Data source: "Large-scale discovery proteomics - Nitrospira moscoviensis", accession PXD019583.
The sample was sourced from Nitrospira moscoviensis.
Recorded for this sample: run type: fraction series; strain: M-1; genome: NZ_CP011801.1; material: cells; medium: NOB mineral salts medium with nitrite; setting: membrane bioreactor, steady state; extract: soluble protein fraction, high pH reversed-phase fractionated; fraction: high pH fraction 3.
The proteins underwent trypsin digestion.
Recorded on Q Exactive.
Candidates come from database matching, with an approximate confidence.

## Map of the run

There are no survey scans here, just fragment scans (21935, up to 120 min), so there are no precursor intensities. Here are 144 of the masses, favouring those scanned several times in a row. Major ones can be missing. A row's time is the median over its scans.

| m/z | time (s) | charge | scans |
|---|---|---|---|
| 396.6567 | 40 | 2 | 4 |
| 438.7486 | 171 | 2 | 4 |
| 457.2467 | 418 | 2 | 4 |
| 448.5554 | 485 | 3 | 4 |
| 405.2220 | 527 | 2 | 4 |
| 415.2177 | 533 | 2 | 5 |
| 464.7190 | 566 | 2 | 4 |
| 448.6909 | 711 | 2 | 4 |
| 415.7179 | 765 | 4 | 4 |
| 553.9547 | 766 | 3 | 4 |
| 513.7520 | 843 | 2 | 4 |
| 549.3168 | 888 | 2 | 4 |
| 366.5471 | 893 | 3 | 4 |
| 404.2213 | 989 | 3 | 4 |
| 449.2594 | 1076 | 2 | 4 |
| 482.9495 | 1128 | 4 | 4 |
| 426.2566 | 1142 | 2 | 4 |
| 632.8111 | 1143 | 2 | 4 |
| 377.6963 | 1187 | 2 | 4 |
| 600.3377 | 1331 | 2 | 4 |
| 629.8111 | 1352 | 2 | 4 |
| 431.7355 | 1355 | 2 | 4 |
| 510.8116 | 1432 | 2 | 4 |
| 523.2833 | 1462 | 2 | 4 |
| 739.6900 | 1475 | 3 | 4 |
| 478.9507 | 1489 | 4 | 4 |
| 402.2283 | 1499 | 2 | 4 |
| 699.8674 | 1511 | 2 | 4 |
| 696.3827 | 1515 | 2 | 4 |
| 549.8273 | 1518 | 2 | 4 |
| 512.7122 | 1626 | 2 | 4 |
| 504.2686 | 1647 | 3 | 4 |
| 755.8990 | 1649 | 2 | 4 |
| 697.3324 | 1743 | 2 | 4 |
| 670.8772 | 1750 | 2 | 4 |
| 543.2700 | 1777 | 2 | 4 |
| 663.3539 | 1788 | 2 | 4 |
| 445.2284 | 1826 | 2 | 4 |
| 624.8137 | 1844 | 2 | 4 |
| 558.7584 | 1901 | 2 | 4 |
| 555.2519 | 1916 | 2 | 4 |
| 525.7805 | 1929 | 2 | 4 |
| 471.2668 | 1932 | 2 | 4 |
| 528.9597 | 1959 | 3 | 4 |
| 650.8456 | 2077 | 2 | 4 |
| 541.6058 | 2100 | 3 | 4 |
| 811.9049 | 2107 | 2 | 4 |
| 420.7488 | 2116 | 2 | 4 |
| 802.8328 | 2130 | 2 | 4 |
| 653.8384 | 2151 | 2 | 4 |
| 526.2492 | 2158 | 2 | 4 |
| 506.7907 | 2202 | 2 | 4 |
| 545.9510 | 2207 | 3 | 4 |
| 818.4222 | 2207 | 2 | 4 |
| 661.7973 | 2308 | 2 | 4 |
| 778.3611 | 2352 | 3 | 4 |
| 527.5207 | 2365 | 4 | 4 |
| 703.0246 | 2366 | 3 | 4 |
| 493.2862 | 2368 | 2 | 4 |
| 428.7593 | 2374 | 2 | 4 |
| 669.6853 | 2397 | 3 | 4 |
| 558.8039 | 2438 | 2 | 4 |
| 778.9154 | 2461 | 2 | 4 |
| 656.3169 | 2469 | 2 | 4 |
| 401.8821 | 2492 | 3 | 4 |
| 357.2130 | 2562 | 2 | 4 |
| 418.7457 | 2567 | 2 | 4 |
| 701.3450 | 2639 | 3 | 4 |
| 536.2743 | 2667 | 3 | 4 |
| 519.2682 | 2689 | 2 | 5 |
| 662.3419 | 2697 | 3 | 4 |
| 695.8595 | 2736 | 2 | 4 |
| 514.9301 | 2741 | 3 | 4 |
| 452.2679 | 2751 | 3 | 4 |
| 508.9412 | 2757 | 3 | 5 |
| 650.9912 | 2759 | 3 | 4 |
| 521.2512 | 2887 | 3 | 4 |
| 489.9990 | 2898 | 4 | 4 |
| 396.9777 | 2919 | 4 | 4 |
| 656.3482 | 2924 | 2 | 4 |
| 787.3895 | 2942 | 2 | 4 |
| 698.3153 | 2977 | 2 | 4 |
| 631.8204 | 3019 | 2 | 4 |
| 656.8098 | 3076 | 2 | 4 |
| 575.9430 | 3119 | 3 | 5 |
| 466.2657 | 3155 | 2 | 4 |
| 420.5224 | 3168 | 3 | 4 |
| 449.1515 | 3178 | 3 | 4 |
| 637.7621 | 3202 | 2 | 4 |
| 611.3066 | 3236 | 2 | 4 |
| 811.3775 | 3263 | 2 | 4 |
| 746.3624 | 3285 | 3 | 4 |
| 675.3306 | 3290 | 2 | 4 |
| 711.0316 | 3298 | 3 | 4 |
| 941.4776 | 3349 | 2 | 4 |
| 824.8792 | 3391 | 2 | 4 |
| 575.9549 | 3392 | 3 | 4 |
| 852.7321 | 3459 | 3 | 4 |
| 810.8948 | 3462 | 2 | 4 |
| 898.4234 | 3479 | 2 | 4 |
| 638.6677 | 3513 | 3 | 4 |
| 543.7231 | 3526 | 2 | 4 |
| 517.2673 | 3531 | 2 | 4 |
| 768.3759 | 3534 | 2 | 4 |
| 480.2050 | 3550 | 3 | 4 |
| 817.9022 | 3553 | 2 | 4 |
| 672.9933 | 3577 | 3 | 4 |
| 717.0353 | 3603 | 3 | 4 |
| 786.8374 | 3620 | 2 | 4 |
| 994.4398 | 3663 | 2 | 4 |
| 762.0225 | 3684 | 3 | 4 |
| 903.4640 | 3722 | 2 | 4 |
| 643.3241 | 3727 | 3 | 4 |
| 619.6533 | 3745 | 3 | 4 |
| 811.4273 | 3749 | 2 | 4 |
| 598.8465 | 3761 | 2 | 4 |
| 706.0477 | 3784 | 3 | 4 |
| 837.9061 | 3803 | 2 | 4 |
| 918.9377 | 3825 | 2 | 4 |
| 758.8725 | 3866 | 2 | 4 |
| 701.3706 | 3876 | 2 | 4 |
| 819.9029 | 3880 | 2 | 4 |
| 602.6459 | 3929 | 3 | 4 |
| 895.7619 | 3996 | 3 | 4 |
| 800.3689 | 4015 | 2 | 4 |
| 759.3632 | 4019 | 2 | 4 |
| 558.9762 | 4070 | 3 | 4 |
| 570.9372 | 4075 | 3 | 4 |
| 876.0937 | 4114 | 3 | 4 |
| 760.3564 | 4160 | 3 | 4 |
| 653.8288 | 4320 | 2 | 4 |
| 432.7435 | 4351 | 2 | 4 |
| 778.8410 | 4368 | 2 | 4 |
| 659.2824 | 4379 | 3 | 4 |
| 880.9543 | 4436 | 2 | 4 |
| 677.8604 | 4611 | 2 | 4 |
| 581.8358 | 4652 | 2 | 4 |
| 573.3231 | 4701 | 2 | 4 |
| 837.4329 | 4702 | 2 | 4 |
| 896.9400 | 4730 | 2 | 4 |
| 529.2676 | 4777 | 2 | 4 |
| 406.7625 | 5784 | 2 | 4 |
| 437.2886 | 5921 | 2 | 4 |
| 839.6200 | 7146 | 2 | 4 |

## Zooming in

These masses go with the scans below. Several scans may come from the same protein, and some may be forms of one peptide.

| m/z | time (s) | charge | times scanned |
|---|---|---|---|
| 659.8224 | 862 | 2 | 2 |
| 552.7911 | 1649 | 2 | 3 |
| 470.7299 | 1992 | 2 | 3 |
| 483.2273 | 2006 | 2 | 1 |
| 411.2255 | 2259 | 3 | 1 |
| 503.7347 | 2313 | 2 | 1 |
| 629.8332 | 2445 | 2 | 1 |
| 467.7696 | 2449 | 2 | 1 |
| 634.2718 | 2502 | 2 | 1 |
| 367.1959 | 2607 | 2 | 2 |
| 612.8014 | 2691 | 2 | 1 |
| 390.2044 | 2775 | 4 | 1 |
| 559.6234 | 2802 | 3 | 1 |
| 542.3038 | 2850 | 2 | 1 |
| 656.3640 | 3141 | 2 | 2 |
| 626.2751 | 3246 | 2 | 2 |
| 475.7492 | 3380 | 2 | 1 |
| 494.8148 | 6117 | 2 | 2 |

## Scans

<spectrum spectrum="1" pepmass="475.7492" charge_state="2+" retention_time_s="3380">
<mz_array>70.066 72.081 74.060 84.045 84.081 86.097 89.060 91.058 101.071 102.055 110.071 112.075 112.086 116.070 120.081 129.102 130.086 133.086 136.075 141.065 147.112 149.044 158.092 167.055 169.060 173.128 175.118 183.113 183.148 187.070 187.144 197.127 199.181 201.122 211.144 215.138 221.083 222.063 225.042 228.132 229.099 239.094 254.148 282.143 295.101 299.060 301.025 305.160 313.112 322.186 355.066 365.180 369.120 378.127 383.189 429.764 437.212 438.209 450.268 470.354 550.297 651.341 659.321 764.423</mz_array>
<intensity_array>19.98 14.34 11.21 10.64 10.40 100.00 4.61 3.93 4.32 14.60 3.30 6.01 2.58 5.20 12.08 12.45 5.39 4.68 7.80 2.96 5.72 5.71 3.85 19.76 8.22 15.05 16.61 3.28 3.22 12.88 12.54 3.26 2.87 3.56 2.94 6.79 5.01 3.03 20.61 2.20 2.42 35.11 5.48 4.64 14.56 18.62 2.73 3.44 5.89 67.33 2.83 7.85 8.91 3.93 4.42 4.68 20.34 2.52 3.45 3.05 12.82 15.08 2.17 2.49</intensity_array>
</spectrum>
Identified fragments: 74.060 (T immonium), 84.045 (E-H2O immonium), 86.097 (L/I immonium), 102.055 (a_1), 112.086 (R-NH3 immonium), 120.081 (F immonium), 158.092 (y_1-NH3), 169.060 (b_2-H2O), 175.118 (y_1), 187.070 (b_2), 187.144 (int(LT-CO)), 197.127 (int(LT-H2O)), 215.138 (int(LT)), 282.143 (b_3-H2O), 305.160 (y_2-NH3), 322.186 (y_2), 383.189 (b_4-H2O), 437.212 (y_3), 550.297 (y_4), 651.341 (y_5), 764.423 (y_6)
Call: EGLTIDFR
Confidence: 0.99

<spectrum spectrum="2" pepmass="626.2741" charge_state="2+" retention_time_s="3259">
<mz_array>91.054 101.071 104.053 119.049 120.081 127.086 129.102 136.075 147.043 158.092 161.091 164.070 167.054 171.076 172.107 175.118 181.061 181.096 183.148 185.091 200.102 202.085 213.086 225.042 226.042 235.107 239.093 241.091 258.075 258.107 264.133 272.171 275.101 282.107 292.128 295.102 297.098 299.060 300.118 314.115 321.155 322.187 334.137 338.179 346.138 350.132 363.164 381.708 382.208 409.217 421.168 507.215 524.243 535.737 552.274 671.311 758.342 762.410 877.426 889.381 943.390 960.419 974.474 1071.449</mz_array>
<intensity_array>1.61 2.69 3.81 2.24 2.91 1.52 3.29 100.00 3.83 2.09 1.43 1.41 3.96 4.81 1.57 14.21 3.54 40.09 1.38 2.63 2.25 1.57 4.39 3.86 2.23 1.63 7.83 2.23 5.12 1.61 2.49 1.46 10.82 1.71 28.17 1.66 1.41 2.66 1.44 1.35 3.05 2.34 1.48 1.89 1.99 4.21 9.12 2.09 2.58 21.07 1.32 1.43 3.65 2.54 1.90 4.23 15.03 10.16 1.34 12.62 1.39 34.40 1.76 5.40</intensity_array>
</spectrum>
Identified fragments: 101.071 (Q immonium), 104.053 (M immonium), 120.081 (F immonium), 136.075 (Y immonium), 158.092 (y_1-NH3), 172.107 (int(QA-CO)), 175.118 (y_1), 200.102 (int(QA)), 235.107 (int(SF)), 264.133 (a_2), 275.101 (b_2-NH3), 292.128 (b_2), 321.155 (y_2-NH3), 334.137 (int(FDA)), 338.179 (y_2), 346.138 (b_3-NH3), 350.132 (int(SFD)), 363.164 (b_3), 409.217 (y_3), 421.168 (int(SFDA)), 507.215 (y_4-NH3), 524.243 (y_4), 535.737 (y_9-H2O++), 671.311 (y_5), 758.342 (y_6), 889.381 (y_7), 943.390 (y_8-NH3), 960.419 (y_8), 1071.449 (y_9-NH3)
Call: YQAMSFDAYR
Confidence: 0.99

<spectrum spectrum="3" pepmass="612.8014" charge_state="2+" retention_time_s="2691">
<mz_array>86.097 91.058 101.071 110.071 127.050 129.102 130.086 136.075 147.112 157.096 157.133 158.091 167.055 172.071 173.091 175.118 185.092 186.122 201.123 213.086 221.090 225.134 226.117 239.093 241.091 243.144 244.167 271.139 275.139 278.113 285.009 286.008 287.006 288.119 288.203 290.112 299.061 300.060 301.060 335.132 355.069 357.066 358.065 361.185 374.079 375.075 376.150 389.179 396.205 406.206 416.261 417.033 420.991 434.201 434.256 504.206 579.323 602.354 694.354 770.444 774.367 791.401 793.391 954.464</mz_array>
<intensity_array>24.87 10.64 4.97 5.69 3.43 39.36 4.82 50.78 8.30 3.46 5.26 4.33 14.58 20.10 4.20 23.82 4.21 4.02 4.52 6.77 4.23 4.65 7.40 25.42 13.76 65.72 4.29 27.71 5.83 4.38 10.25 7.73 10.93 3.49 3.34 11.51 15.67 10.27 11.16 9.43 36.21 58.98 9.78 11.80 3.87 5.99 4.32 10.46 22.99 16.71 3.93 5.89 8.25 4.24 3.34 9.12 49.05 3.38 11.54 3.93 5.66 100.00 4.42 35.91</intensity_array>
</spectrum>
Identified fragments: 86.097 (L/I immonium), 101.071 (Q immonium), 129.102 (int(GV-CO)), 136.075 (Y immonium), 157.096 (int(GV)), 158.091 (y_1-NH3), 172.071 (b_3), 175.118 (y_1), 185.092 (int(PD-CO)), 213.086 (int(PD)), 243.144 (a_4), 271.139 (b_4), 288.203 (y_2), 376.150 (int(YPD)), 396.205 (y_6++), 406.206 (a_5), 416.261 (y_3), 434.201 (b_5), 504.206 (int(PDYQ)), 579.323 (y_4), 694.354 (y_5), 774.367 (y_6-NH3), 791.401 (y_6), 954.464 (y_7)
Call: GGGVYPDYQIR
Confidence: 0.99

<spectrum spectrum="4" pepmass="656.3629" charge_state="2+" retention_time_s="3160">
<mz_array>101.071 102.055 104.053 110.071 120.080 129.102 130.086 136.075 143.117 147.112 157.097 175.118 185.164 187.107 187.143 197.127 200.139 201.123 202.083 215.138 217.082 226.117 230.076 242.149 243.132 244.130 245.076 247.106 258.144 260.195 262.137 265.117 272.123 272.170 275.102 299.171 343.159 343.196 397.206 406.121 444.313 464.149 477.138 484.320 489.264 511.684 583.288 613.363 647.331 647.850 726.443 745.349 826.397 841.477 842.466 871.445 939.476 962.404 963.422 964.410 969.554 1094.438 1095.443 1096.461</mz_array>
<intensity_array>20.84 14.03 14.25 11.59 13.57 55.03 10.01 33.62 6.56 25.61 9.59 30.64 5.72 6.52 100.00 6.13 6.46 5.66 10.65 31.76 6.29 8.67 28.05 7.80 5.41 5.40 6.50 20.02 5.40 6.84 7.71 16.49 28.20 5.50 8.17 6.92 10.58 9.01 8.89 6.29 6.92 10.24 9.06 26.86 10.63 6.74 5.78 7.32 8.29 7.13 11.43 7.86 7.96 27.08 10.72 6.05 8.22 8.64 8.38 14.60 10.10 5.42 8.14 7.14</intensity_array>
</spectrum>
Identified fragments: 102.055 (E immonium), 175.118 (y_1), 202.083 (a_2), 230.076 (b_2), 343.159 (b_3), 484.320 (y_4), 613.363 (y_5), 647.850 (precursor-NH3++), 726.443 (y_6), 841.477 (y_7), 969.554 (y_8)
Call: NDLKDLEPLVR
Confidence: 0.99

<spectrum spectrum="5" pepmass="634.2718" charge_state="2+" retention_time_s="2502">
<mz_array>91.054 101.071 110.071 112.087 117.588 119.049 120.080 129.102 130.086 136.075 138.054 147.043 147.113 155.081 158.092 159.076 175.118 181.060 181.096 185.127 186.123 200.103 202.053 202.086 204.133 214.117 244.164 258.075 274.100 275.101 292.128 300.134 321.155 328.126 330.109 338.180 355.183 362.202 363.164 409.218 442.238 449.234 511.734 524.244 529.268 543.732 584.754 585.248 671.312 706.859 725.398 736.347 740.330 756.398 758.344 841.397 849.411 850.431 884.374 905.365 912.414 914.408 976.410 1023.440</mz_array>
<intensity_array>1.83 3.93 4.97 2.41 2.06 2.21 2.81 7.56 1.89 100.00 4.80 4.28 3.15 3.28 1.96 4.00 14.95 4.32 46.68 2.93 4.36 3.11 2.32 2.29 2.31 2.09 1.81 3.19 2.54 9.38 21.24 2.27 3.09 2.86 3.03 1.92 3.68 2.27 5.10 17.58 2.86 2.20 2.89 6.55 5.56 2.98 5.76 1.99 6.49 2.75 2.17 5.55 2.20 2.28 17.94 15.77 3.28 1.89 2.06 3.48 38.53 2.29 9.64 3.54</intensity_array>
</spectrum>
Compared with scan 2, the neutral mass is about 16.00 Da heavier. Recurring here: scan 2's b_2, b_3, y_1, y_2, y_3, y_4, y_5 and y_6. Shifted by that mass: scan 2's y_8 to 976.410.
Identified fragments: 101.071 (Q immonium), 112.087 (R-NH3 immonium), 120.080 (F immonium), 136.075 (Y immonium), 158.092 (y_1-NH3), 175.118 (y_1), 200.103 (int(QA)), 275.101 (b_2-NH3), 292.128 (b_2), 321.155 (y_2-NH3), 338.180 (y_2), 363.164 (b_3), 409.218 (y_3), 524.244 (y_4), 543.732 (y_9-H2O++), 671.312 (y_5), 740.330 (y_6-H2O), 758.344 (y_6), 912.414 (y_8-CH4SO), 976.410 (y_8)
Call: YQAM(+15.99)SFDAYR
Confidence: 0.99
Apparently also in the isolation window: RVADSPTNVLITGESGTGK/3 at m/z 634.67, with 147.113 (y_1), 204.133 (y_2), 362.202 (y_4), 442.238 (b_4), 449.234 (y_5), 529.268 (b_5), 736.347 (y_8)

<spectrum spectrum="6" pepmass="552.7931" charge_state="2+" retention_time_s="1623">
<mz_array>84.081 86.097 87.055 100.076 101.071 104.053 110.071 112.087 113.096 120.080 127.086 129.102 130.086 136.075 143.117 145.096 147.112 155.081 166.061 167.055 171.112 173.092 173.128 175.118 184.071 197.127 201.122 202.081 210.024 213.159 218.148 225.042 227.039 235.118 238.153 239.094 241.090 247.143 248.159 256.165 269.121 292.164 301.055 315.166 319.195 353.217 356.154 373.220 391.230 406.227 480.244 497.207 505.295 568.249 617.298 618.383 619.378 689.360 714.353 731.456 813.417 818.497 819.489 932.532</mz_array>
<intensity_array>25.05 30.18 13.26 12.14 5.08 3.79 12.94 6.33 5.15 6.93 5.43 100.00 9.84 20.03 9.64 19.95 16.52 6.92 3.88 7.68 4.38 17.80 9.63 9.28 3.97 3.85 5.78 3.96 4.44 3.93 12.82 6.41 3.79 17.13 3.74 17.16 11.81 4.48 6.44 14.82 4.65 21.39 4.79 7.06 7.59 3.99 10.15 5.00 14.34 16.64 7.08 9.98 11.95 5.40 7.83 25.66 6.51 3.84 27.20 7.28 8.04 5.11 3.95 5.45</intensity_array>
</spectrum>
Identified fragments: 84.081 (K-NH3 immonium), 110.071 (H immonium), 120.080 (F immonium), 129.102 (y_1-H2O), 130.086 (y_1-NH3), 136.075 (Y immonium), 147.112 (y_1), 201.122 (y_2-NH3), 218.148 (y_2), 292.164 (b_2), 315.166 (y_3-H2O), 373.220 (b_3-H2O), 391.230 (b_3), 480.244 (y_4), 568.249 (int(PHFDA)), 617.298 (y_5), 714.353 (y_6), 813.417 (y_7)
Call: YKVPHFDAK
Confidence: 0.99
Apparently also in the isolation window: ATNSIIVSATK/2 at m/z 552.81, with 173.092 (b_2), 248.159 (y_2), 319.195 (y_3), 406.227 (y_4), 505.295 (y_5), 731.456 (y_7), 818.497 (y_8), 932.532 (y_9)

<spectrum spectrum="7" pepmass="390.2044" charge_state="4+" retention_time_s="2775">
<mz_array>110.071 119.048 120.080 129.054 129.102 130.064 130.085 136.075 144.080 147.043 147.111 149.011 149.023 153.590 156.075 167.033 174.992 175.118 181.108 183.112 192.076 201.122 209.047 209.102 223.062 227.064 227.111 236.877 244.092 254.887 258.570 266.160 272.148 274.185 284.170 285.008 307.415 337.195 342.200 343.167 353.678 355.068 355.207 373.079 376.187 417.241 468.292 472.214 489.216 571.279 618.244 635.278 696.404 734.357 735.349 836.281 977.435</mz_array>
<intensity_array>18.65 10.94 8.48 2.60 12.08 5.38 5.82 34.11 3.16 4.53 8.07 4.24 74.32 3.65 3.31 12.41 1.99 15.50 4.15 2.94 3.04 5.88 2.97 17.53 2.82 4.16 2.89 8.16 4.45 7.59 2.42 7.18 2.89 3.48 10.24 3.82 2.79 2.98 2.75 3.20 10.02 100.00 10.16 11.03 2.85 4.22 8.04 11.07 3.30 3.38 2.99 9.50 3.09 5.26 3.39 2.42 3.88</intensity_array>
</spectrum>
Identified fragments: 110.071 (H immonium), 129.102 (y_1-H2O), 130.085 (y_1-NH3), 136.075 (Y immonium), 147.111 (y_1), 266.160 (y_2-H2O), 284.170 (y_2), 337.195 (y_3-H2O), 342.200 (int(DLL)), 355.207 (y_3), 468.292 (y_4), 472.214 (int(GREE)), 489.216 (b_8++), 618.244 (b_5-NH3), 635.278 (b_5), 696.404 (y_6), 734.357 (b_6), 977.435 (b_8)
Call: YGREEVQDLLAHK
Confidence: 0.99

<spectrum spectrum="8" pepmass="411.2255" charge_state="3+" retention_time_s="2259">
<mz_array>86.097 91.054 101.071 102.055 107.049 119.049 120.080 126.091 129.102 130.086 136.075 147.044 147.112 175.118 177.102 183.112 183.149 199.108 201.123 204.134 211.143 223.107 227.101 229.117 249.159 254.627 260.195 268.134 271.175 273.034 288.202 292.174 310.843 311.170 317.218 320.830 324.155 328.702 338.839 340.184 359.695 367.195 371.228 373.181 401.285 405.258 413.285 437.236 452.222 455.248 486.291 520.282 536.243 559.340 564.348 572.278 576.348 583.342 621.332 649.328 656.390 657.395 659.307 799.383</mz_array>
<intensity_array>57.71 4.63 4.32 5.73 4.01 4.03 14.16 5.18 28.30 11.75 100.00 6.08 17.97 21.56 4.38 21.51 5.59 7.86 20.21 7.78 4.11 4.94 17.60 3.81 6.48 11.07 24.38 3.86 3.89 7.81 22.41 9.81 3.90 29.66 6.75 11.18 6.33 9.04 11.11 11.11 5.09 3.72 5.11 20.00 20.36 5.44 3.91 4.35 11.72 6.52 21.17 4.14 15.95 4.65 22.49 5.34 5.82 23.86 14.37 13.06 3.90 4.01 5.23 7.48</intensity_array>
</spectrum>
Identified fragments: 86.097 (L/I immonium), 102.055 (E immonium), 129.102 (y_1-H2O), 130.086 (y_1-NH3), 136.075 (Y immonium), 147.112 (y_1), 183.149 (int(LP-CO)), 199.108 (int(PE-CO)), 211.143 (int(LP)), 227.101 (int(PE)), 260.195 (y_2), 292.174 (y_5++), 324.155 (int(PPE)), 340.184 (int(PEL)), 371.228 (y_3-H2O), 373.181 (b_3), 437.236 (int(LPPE)), 486.291 (y_4), 536.243 (b_4), 583.342 (y_5), 621.332 (a_5), 649.328 (b_5)
Call: TDRYLPPELK
Confidence: 0.99

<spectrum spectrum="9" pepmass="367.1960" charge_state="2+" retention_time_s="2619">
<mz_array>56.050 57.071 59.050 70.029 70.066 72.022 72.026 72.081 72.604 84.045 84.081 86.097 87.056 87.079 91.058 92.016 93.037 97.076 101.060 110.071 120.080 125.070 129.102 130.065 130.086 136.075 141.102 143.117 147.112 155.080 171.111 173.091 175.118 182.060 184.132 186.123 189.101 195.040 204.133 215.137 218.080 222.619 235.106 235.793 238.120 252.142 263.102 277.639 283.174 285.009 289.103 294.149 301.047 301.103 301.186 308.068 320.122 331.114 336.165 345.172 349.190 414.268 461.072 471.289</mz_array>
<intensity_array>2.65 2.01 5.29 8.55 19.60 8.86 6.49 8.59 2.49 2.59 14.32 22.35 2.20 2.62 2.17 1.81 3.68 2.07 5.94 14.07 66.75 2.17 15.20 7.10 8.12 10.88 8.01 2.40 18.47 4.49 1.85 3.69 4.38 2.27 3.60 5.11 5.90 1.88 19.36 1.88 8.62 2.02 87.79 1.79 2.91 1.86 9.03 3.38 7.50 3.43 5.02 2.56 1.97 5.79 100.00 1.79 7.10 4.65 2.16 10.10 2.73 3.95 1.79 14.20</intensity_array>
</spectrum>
Identified fragments: -
Call: no reliable match

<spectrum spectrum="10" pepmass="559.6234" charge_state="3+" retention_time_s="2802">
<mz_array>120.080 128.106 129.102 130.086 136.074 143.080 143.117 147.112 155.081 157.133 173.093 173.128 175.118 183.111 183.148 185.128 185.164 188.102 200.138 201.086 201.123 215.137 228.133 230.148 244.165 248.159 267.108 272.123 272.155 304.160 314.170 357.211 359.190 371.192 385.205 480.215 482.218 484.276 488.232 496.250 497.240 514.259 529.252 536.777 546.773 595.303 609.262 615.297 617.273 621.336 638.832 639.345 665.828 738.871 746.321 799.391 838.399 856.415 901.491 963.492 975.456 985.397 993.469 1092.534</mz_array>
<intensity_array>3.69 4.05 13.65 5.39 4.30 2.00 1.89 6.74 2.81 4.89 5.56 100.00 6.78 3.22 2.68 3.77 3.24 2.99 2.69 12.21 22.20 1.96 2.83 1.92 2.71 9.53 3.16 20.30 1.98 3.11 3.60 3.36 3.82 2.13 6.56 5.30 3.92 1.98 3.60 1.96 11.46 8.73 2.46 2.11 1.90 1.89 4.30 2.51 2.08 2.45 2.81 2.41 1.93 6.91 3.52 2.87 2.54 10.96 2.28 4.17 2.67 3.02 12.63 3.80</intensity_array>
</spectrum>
Identified fragments: 129.102 (y_1-H2O), 130.086 (y_1-NH3), 147.112 (y_1), 157.133 (int(LA-CO)), 173.128 (a_2), 183.111 (b_2-H2O), 185.128 (int(LA)), 201.086 (int(AE)), 201.123 (b_2), 228.133 (int(GGI)), 230.148 (y_2-H2O), 244.165 (a_3), 248.159 (y_2), 267.108 (int(HE)), 272.123 (int(AEA)), 314.170 (int(LAE)), 359.190 (y_3-H2O), 385.205 (int(LAEA)), 488.232 (y_9-H2O++), 496.250 (y_4-H2O), 497.240 (y_9++), 514.259 (y_4), 546.773 (y_10++), 638.832 (y_12++), 738.871 (y_14++), 799.391 (y_7), 838.399 (y_8-H2O), 856.415 (y_8), 975.456 (y_9-H2O), 993.469 (y_9), 1092.534 (y_10)
Call: SLAEALVHGGIDHETK
Confidence: 0.99

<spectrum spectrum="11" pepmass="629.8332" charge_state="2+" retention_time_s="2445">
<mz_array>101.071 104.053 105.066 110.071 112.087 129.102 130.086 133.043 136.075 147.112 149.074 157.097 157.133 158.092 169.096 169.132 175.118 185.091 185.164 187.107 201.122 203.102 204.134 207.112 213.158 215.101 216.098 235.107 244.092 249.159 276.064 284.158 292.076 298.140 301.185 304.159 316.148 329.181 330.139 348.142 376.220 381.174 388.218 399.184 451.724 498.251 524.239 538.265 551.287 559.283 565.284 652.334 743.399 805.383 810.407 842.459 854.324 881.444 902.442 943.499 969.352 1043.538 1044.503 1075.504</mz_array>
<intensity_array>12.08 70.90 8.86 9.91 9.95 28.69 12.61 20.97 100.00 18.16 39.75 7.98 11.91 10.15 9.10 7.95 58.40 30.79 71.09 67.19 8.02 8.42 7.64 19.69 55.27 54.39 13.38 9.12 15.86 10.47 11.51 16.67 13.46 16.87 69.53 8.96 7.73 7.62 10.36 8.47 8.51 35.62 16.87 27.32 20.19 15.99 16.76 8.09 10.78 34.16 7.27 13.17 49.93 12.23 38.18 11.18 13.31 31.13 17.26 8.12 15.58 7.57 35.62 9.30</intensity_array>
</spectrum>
Identified fragments: 129.102 (y_1-H2O), 130.086 (y_1-NH3), 147.112 (y_1), 187.107 (a_2), 204.134 (y_2), 215.101 (b_2), 284.158 (y_3-NH3), 298.140 (b_3-H2O), 301.185 (y_3), 316.148 (b_3), 330.139 (int(AGNS)), 388.218 (y_4), 399.184 (b_4-H2O), 498.251 (b_5-H2O), 559.283 (y_6), 743.399 (y_8), 842.459 (y_9)
Call: DVTTVIAGNSPGK
Confidence: 0.99

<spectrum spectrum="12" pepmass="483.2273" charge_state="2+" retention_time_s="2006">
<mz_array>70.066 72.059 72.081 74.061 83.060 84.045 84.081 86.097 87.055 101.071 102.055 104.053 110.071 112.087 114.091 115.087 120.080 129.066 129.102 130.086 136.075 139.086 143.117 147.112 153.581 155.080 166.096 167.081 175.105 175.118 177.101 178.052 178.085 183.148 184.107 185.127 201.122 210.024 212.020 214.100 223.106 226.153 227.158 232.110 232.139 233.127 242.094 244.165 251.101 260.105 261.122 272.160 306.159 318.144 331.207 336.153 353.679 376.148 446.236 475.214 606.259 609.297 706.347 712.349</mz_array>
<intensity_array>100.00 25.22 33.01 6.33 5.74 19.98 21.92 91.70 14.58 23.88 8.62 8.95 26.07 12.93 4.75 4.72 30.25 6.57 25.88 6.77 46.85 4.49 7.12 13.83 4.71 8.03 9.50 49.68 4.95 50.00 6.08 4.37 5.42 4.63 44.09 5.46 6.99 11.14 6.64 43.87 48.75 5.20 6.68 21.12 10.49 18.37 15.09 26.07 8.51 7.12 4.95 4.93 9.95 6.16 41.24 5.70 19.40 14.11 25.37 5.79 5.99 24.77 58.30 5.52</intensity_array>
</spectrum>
Identified fragments: 70.066 (P immonium), 72.081 (V immonium), 84.045 (Q-NH3 immonium), 101.071 (a_1), 104.053 (M immonium), 112.087 (R-NH3 immonium), 136.075 (Y immonium), 175.118 (y_1), 232.110 (a_2), 232.139 (y_2), 242.094 (b_2-H2O), 260.105 (b_2), 331.207 (y_3), 353.679 (y_6++), 376.148 (int(PYD)), 446.236 (y_4), 475.214 (int(PYDV)), 609.297 (y_5), 706.347 (y_6)
Call: QMPYDVGR
Confidence: 0.99

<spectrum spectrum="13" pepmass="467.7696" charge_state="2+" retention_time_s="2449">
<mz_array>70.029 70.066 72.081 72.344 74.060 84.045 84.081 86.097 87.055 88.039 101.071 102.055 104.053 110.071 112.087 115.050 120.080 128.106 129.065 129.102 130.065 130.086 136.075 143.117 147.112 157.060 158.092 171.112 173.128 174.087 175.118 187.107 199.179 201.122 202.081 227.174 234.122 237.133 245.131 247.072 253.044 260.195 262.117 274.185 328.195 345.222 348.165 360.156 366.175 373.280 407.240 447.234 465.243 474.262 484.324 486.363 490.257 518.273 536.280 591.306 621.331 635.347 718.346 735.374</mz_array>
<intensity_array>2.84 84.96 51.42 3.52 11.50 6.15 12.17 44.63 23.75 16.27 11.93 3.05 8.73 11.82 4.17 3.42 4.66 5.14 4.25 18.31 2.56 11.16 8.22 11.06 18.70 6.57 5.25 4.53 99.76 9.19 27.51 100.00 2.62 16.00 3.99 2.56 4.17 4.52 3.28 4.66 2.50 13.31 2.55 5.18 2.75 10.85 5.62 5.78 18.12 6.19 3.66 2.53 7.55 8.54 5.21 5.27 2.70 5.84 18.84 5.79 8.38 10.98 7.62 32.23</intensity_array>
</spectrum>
Identified fragments: 70.066 (P immonium), 72.081 (V immonium), 84.045 (E-H2O immonium), 86.097 (L/I immonium), 102.055 (a_1), 110.071 (H immonium), 143.117 (int(VA-CO)), 171.112 (int(VA)), 187.107 (y_2), 201.122 (a_2), 237.133 (int(VH)), 348.165 (b_3-H2O), 366.175 (b_3), 407.240 (int(VHVA)), 447.234 (b_4-H2O), 465.243 (b_4), 518.273 (b_5-H2O), 536.280 (b_5), 635.347 (b_6)
Call: EVHVAVIPA
Confidence: 0.95
Apparently also in the isolation window: TVNFEGLR/2 at m/z 468.25, with 175.118 (y_1), 345.222 (y_3), 474.262 (y_4), 621.331 (y_5), 735.374 (y_6)

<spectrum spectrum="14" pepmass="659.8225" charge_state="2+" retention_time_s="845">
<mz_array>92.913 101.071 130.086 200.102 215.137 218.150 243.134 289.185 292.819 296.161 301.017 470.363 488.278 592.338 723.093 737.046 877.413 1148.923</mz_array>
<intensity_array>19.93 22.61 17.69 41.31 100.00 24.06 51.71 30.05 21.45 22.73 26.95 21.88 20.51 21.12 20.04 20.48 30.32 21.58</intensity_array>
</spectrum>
Identified fragments: 101.071 (Q immonium), 130.086 (y_1-NH3), 200.102 (int(AQ)), 215.137 (a_2), 218.150 (y_2), 243.134 (b_2), 289.185 (y_3), 296.161 (b_3-H2O), 488.278 (y_5), 877.413 (y_9)
Call: ELAQAGNM(+15.99)AQAAK
Confidence: 0.90

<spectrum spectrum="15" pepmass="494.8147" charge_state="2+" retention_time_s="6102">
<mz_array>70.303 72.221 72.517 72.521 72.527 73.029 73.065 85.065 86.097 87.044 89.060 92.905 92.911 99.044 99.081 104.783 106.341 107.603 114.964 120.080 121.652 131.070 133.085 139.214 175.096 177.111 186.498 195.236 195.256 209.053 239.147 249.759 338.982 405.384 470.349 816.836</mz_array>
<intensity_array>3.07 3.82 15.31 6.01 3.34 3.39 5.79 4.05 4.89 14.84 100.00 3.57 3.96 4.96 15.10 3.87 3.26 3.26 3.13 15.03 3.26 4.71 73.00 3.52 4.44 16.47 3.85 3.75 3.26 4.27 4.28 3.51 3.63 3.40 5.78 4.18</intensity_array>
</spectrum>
Identified fragments: -
Call: none found

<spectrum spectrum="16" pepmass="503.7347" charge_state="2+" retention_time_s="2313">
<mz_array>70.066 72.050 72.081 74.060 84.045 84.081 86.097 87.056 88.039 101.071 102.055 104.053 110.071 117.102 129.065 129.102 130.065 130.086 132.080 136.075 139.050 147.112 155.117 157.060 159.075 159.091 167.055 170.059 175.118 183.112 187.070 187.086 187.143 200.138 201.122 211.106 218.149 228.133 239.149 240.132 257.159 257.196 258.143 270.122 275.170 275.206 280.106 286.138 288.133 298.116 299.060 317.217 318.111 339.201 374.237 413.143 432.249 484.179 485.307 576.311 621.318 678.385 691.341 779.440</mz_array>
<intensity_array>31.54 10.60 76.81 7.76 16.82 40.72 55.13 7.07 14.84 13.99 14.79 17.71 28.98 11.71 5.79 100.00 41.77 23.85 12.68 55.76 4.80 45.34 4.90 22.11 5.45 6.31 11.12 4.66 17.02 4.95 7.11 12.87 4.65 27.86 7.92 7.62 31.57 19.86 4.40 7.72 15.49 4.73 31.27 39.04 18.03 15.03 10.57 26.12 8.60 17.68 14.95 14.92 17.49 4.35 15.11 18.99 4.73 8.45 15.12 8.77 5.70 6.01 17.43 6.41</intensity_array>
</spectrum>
Identified fragments: 72.081 (V immonium), 84.045 (E-H2O immonium), 84.081 (K-NH3 immonium), 88.039 (D immonium), 101.071 (Q immonium), 102.055 (a_1), 104.053 (M immonium), 129.102 (y_1-H2O), 130.086 (y_1-NH3), 147.112 (y_1), 159.091 (W immonium), 257.159 (y_2-H2O), 258.143 (y_2-NH3), 275.170 (y_2), 288.133 (a_2), 298.116 (b_2-H2O), 318.111 (int(DAM)), 374.237 (y_3), 413.143 (b_3-H2O), 484.179 (b_4-H2O), 576.311 (y_5), 691.341 (y_6)
Call: EWDAMVQK
Confidence: 0.90

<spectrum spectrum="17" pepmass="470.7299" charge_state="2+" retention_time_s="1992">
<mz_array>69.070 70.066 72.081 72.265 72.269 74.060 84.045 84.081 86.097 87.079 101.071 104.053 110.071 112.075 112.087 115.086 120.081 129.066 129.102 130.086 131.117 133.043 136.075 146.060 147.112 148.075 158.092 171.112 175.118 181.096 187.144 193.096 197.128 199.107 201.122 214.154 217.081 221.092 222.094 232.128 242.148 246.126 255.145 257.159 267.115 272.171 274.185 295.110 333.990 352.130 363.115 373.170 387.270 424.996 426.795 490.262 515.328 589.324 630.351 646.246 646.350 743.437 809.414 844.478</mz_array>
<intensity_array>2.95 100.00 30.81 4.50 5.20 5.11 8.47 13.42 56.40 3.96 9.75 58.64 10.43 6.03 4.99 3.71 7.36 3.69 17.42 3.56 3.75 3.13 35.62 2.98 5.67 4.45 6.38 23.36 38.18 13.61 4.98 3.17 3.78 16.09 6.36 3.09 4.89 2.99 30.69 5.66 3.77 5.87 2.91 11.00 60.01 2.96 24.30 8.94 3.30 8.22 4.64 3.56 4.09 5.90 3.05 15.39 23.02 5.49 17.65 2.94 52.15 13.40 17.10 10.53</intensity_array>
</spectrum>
Identified fragments: 72.081 (V immonium), 84.045 (E-H2O immonium), 104.053 (M immonium), 112.087 (R-NH3 immonium), 136.075 (Y immonium), 158.092 (y_1-NH3), 175.118 (y_1), 193.096 (int(YG-CO)), 217.081 (int(SE)), 221.092 (int(YG)), 257.159 (y_2-NH3), 267.115 (a_2), 274.185 (y_2), 295.110 (b_2), 352.130 (b_3), 373.170 (int(GVSE)), 490.262 (y_4), 589.324 (y_5), 646.350 (y_6), 809.414 (y_7)
Call: MYGVSEVR
Confidence: 0.99

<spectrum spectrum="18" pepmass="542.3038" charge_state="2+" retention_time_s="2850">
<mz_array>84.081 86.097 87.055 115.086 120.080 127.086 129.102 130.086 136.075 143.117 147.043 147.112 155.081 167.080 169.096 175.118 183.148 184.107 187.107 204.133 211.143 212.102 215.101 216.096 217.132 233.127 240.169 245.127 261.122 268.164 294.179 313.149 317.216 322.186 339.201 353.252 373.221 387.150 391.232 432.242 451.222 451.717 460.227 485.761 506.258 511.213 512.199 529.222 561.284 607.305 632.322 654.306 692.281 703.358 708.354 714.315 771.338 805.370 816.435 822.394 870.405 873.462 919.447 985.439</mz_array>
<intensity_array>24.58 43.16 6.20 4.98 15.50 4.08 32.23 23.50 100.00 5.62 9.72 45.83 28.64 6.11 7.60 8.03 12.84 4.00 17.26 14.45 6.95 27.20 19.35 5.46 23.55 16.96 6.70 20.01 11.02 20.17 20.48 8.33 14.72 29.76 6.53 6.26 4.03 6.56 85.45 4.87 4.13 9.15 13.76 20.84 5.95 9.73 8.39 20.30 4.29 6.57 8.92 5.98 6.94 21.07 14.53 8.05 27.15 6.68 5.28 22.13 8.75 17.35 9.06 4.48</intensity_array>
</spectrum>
Identified fragments: 84.081 (K-NH3 immonium), 86.097 (L/I immonium), 129.102 (y_1-H2O), 130.086 (y_1-NH3), 147.112 (y_1), 183.148 (a_2), 187.107 (y_2-NH3), 204.133 (y_2), 211.143 (b_2), 240.169 (a_3), 268.164 (b_3), 317.216 (y_3), 339.201 (int(PGIA)), 387.150 (int(AAED)), 432.242 (y_4), 485.761 (y_10++), 561.284 (y_5), 632.322 (y_6), 703.358 (y_7), 816.435 (y_8), 873.462 (y_9)
Call: LPGIAAEDIGK
Confidence: 0.99

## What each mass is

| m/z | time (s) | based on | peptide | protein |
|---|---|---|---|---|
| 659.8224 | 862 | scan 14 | ELAQAGNM(+15.99)AQAAK | NMRAL |
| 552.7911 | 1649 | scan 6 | YKVPHFDAK | NMRAL |
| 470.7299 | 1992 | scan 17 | MYGVSEVR | pyrG |
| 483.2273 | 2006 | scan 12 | QMPYDVGR | pyrG |
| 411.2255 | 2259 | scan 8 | TDRYLPPELK | pyrG |
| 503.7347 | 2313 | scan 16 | EWDAMVQK | pyrG |
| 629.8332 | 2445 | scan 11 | DVTTVIAGNSPGK | Putative 3-oxoacyl-(Acyl-carrier-protein) reductase (A0A0K2GI21) |
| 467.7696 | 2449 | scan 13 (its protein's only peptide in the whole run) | EVHVAVIPA | YjbQ family protein (A0A0K2GC28) (rests on one peptide) |
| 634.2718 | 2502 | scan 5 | YQAM(+15.99)SFDAYR | NMRAL |
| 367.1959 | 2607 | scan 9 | unlabelled | - |
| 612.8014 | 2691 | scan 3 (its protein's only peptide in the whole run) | GGGVYPDYQIR | waaE (rests on one peptide) |
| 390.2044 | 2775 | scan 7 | YGREEVQDLLAHK | Spore protein YkvP/CgeB glycosyl transferase-like domain-containing protein (A0A0K2GGE9) |
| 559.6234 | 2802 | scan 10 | SLAEALVHGGIDHETK | pyrG |
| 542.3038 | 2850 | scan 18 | LPGIAAEDIGK | NMRAL |
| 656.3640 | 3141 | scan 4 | NDLKDLEPLVR | Spore protein YkvP/CgeB glycosyl transferase-like domain-containing protein (A0A0K2GGE9) |
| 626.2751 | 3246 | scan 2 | YQAMSFDAYR | NMRAL |
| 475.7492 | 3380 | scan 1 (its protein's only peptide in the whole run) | EGLTIDFR | Putative methyltransferase (A0A0K2GFP3) (rests on one peptide) |
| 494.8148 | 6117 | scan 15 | unlabelled | - |

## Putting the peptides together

- Scans 2, 5, 6, 14 and 18: 4 peptides of NmrA-like family domain-containing protein 1 (NMRAL, A0A0K2GHQ7). These scans cover residues 92-104, 137-145, 197-207 and 250-259 of its 316 residues.
- Scans 4 and 7: 2 peptides of Spore protein YkvP/CgeB glycosyl transferase-like domain-containing protein (NITMOv2_3517, A0A0K2GGE9). These scans cover residues 58-70 and 311-321 of its 362 residues.
- Scans 8, 10, 12, 16 and 17: 5 peptides of CTP synthase (pyrG, A0A0K2GFH0). These scans cover residues 158-165, 211-220, 274-281, 306-321 and 447-454 of its 533 residues.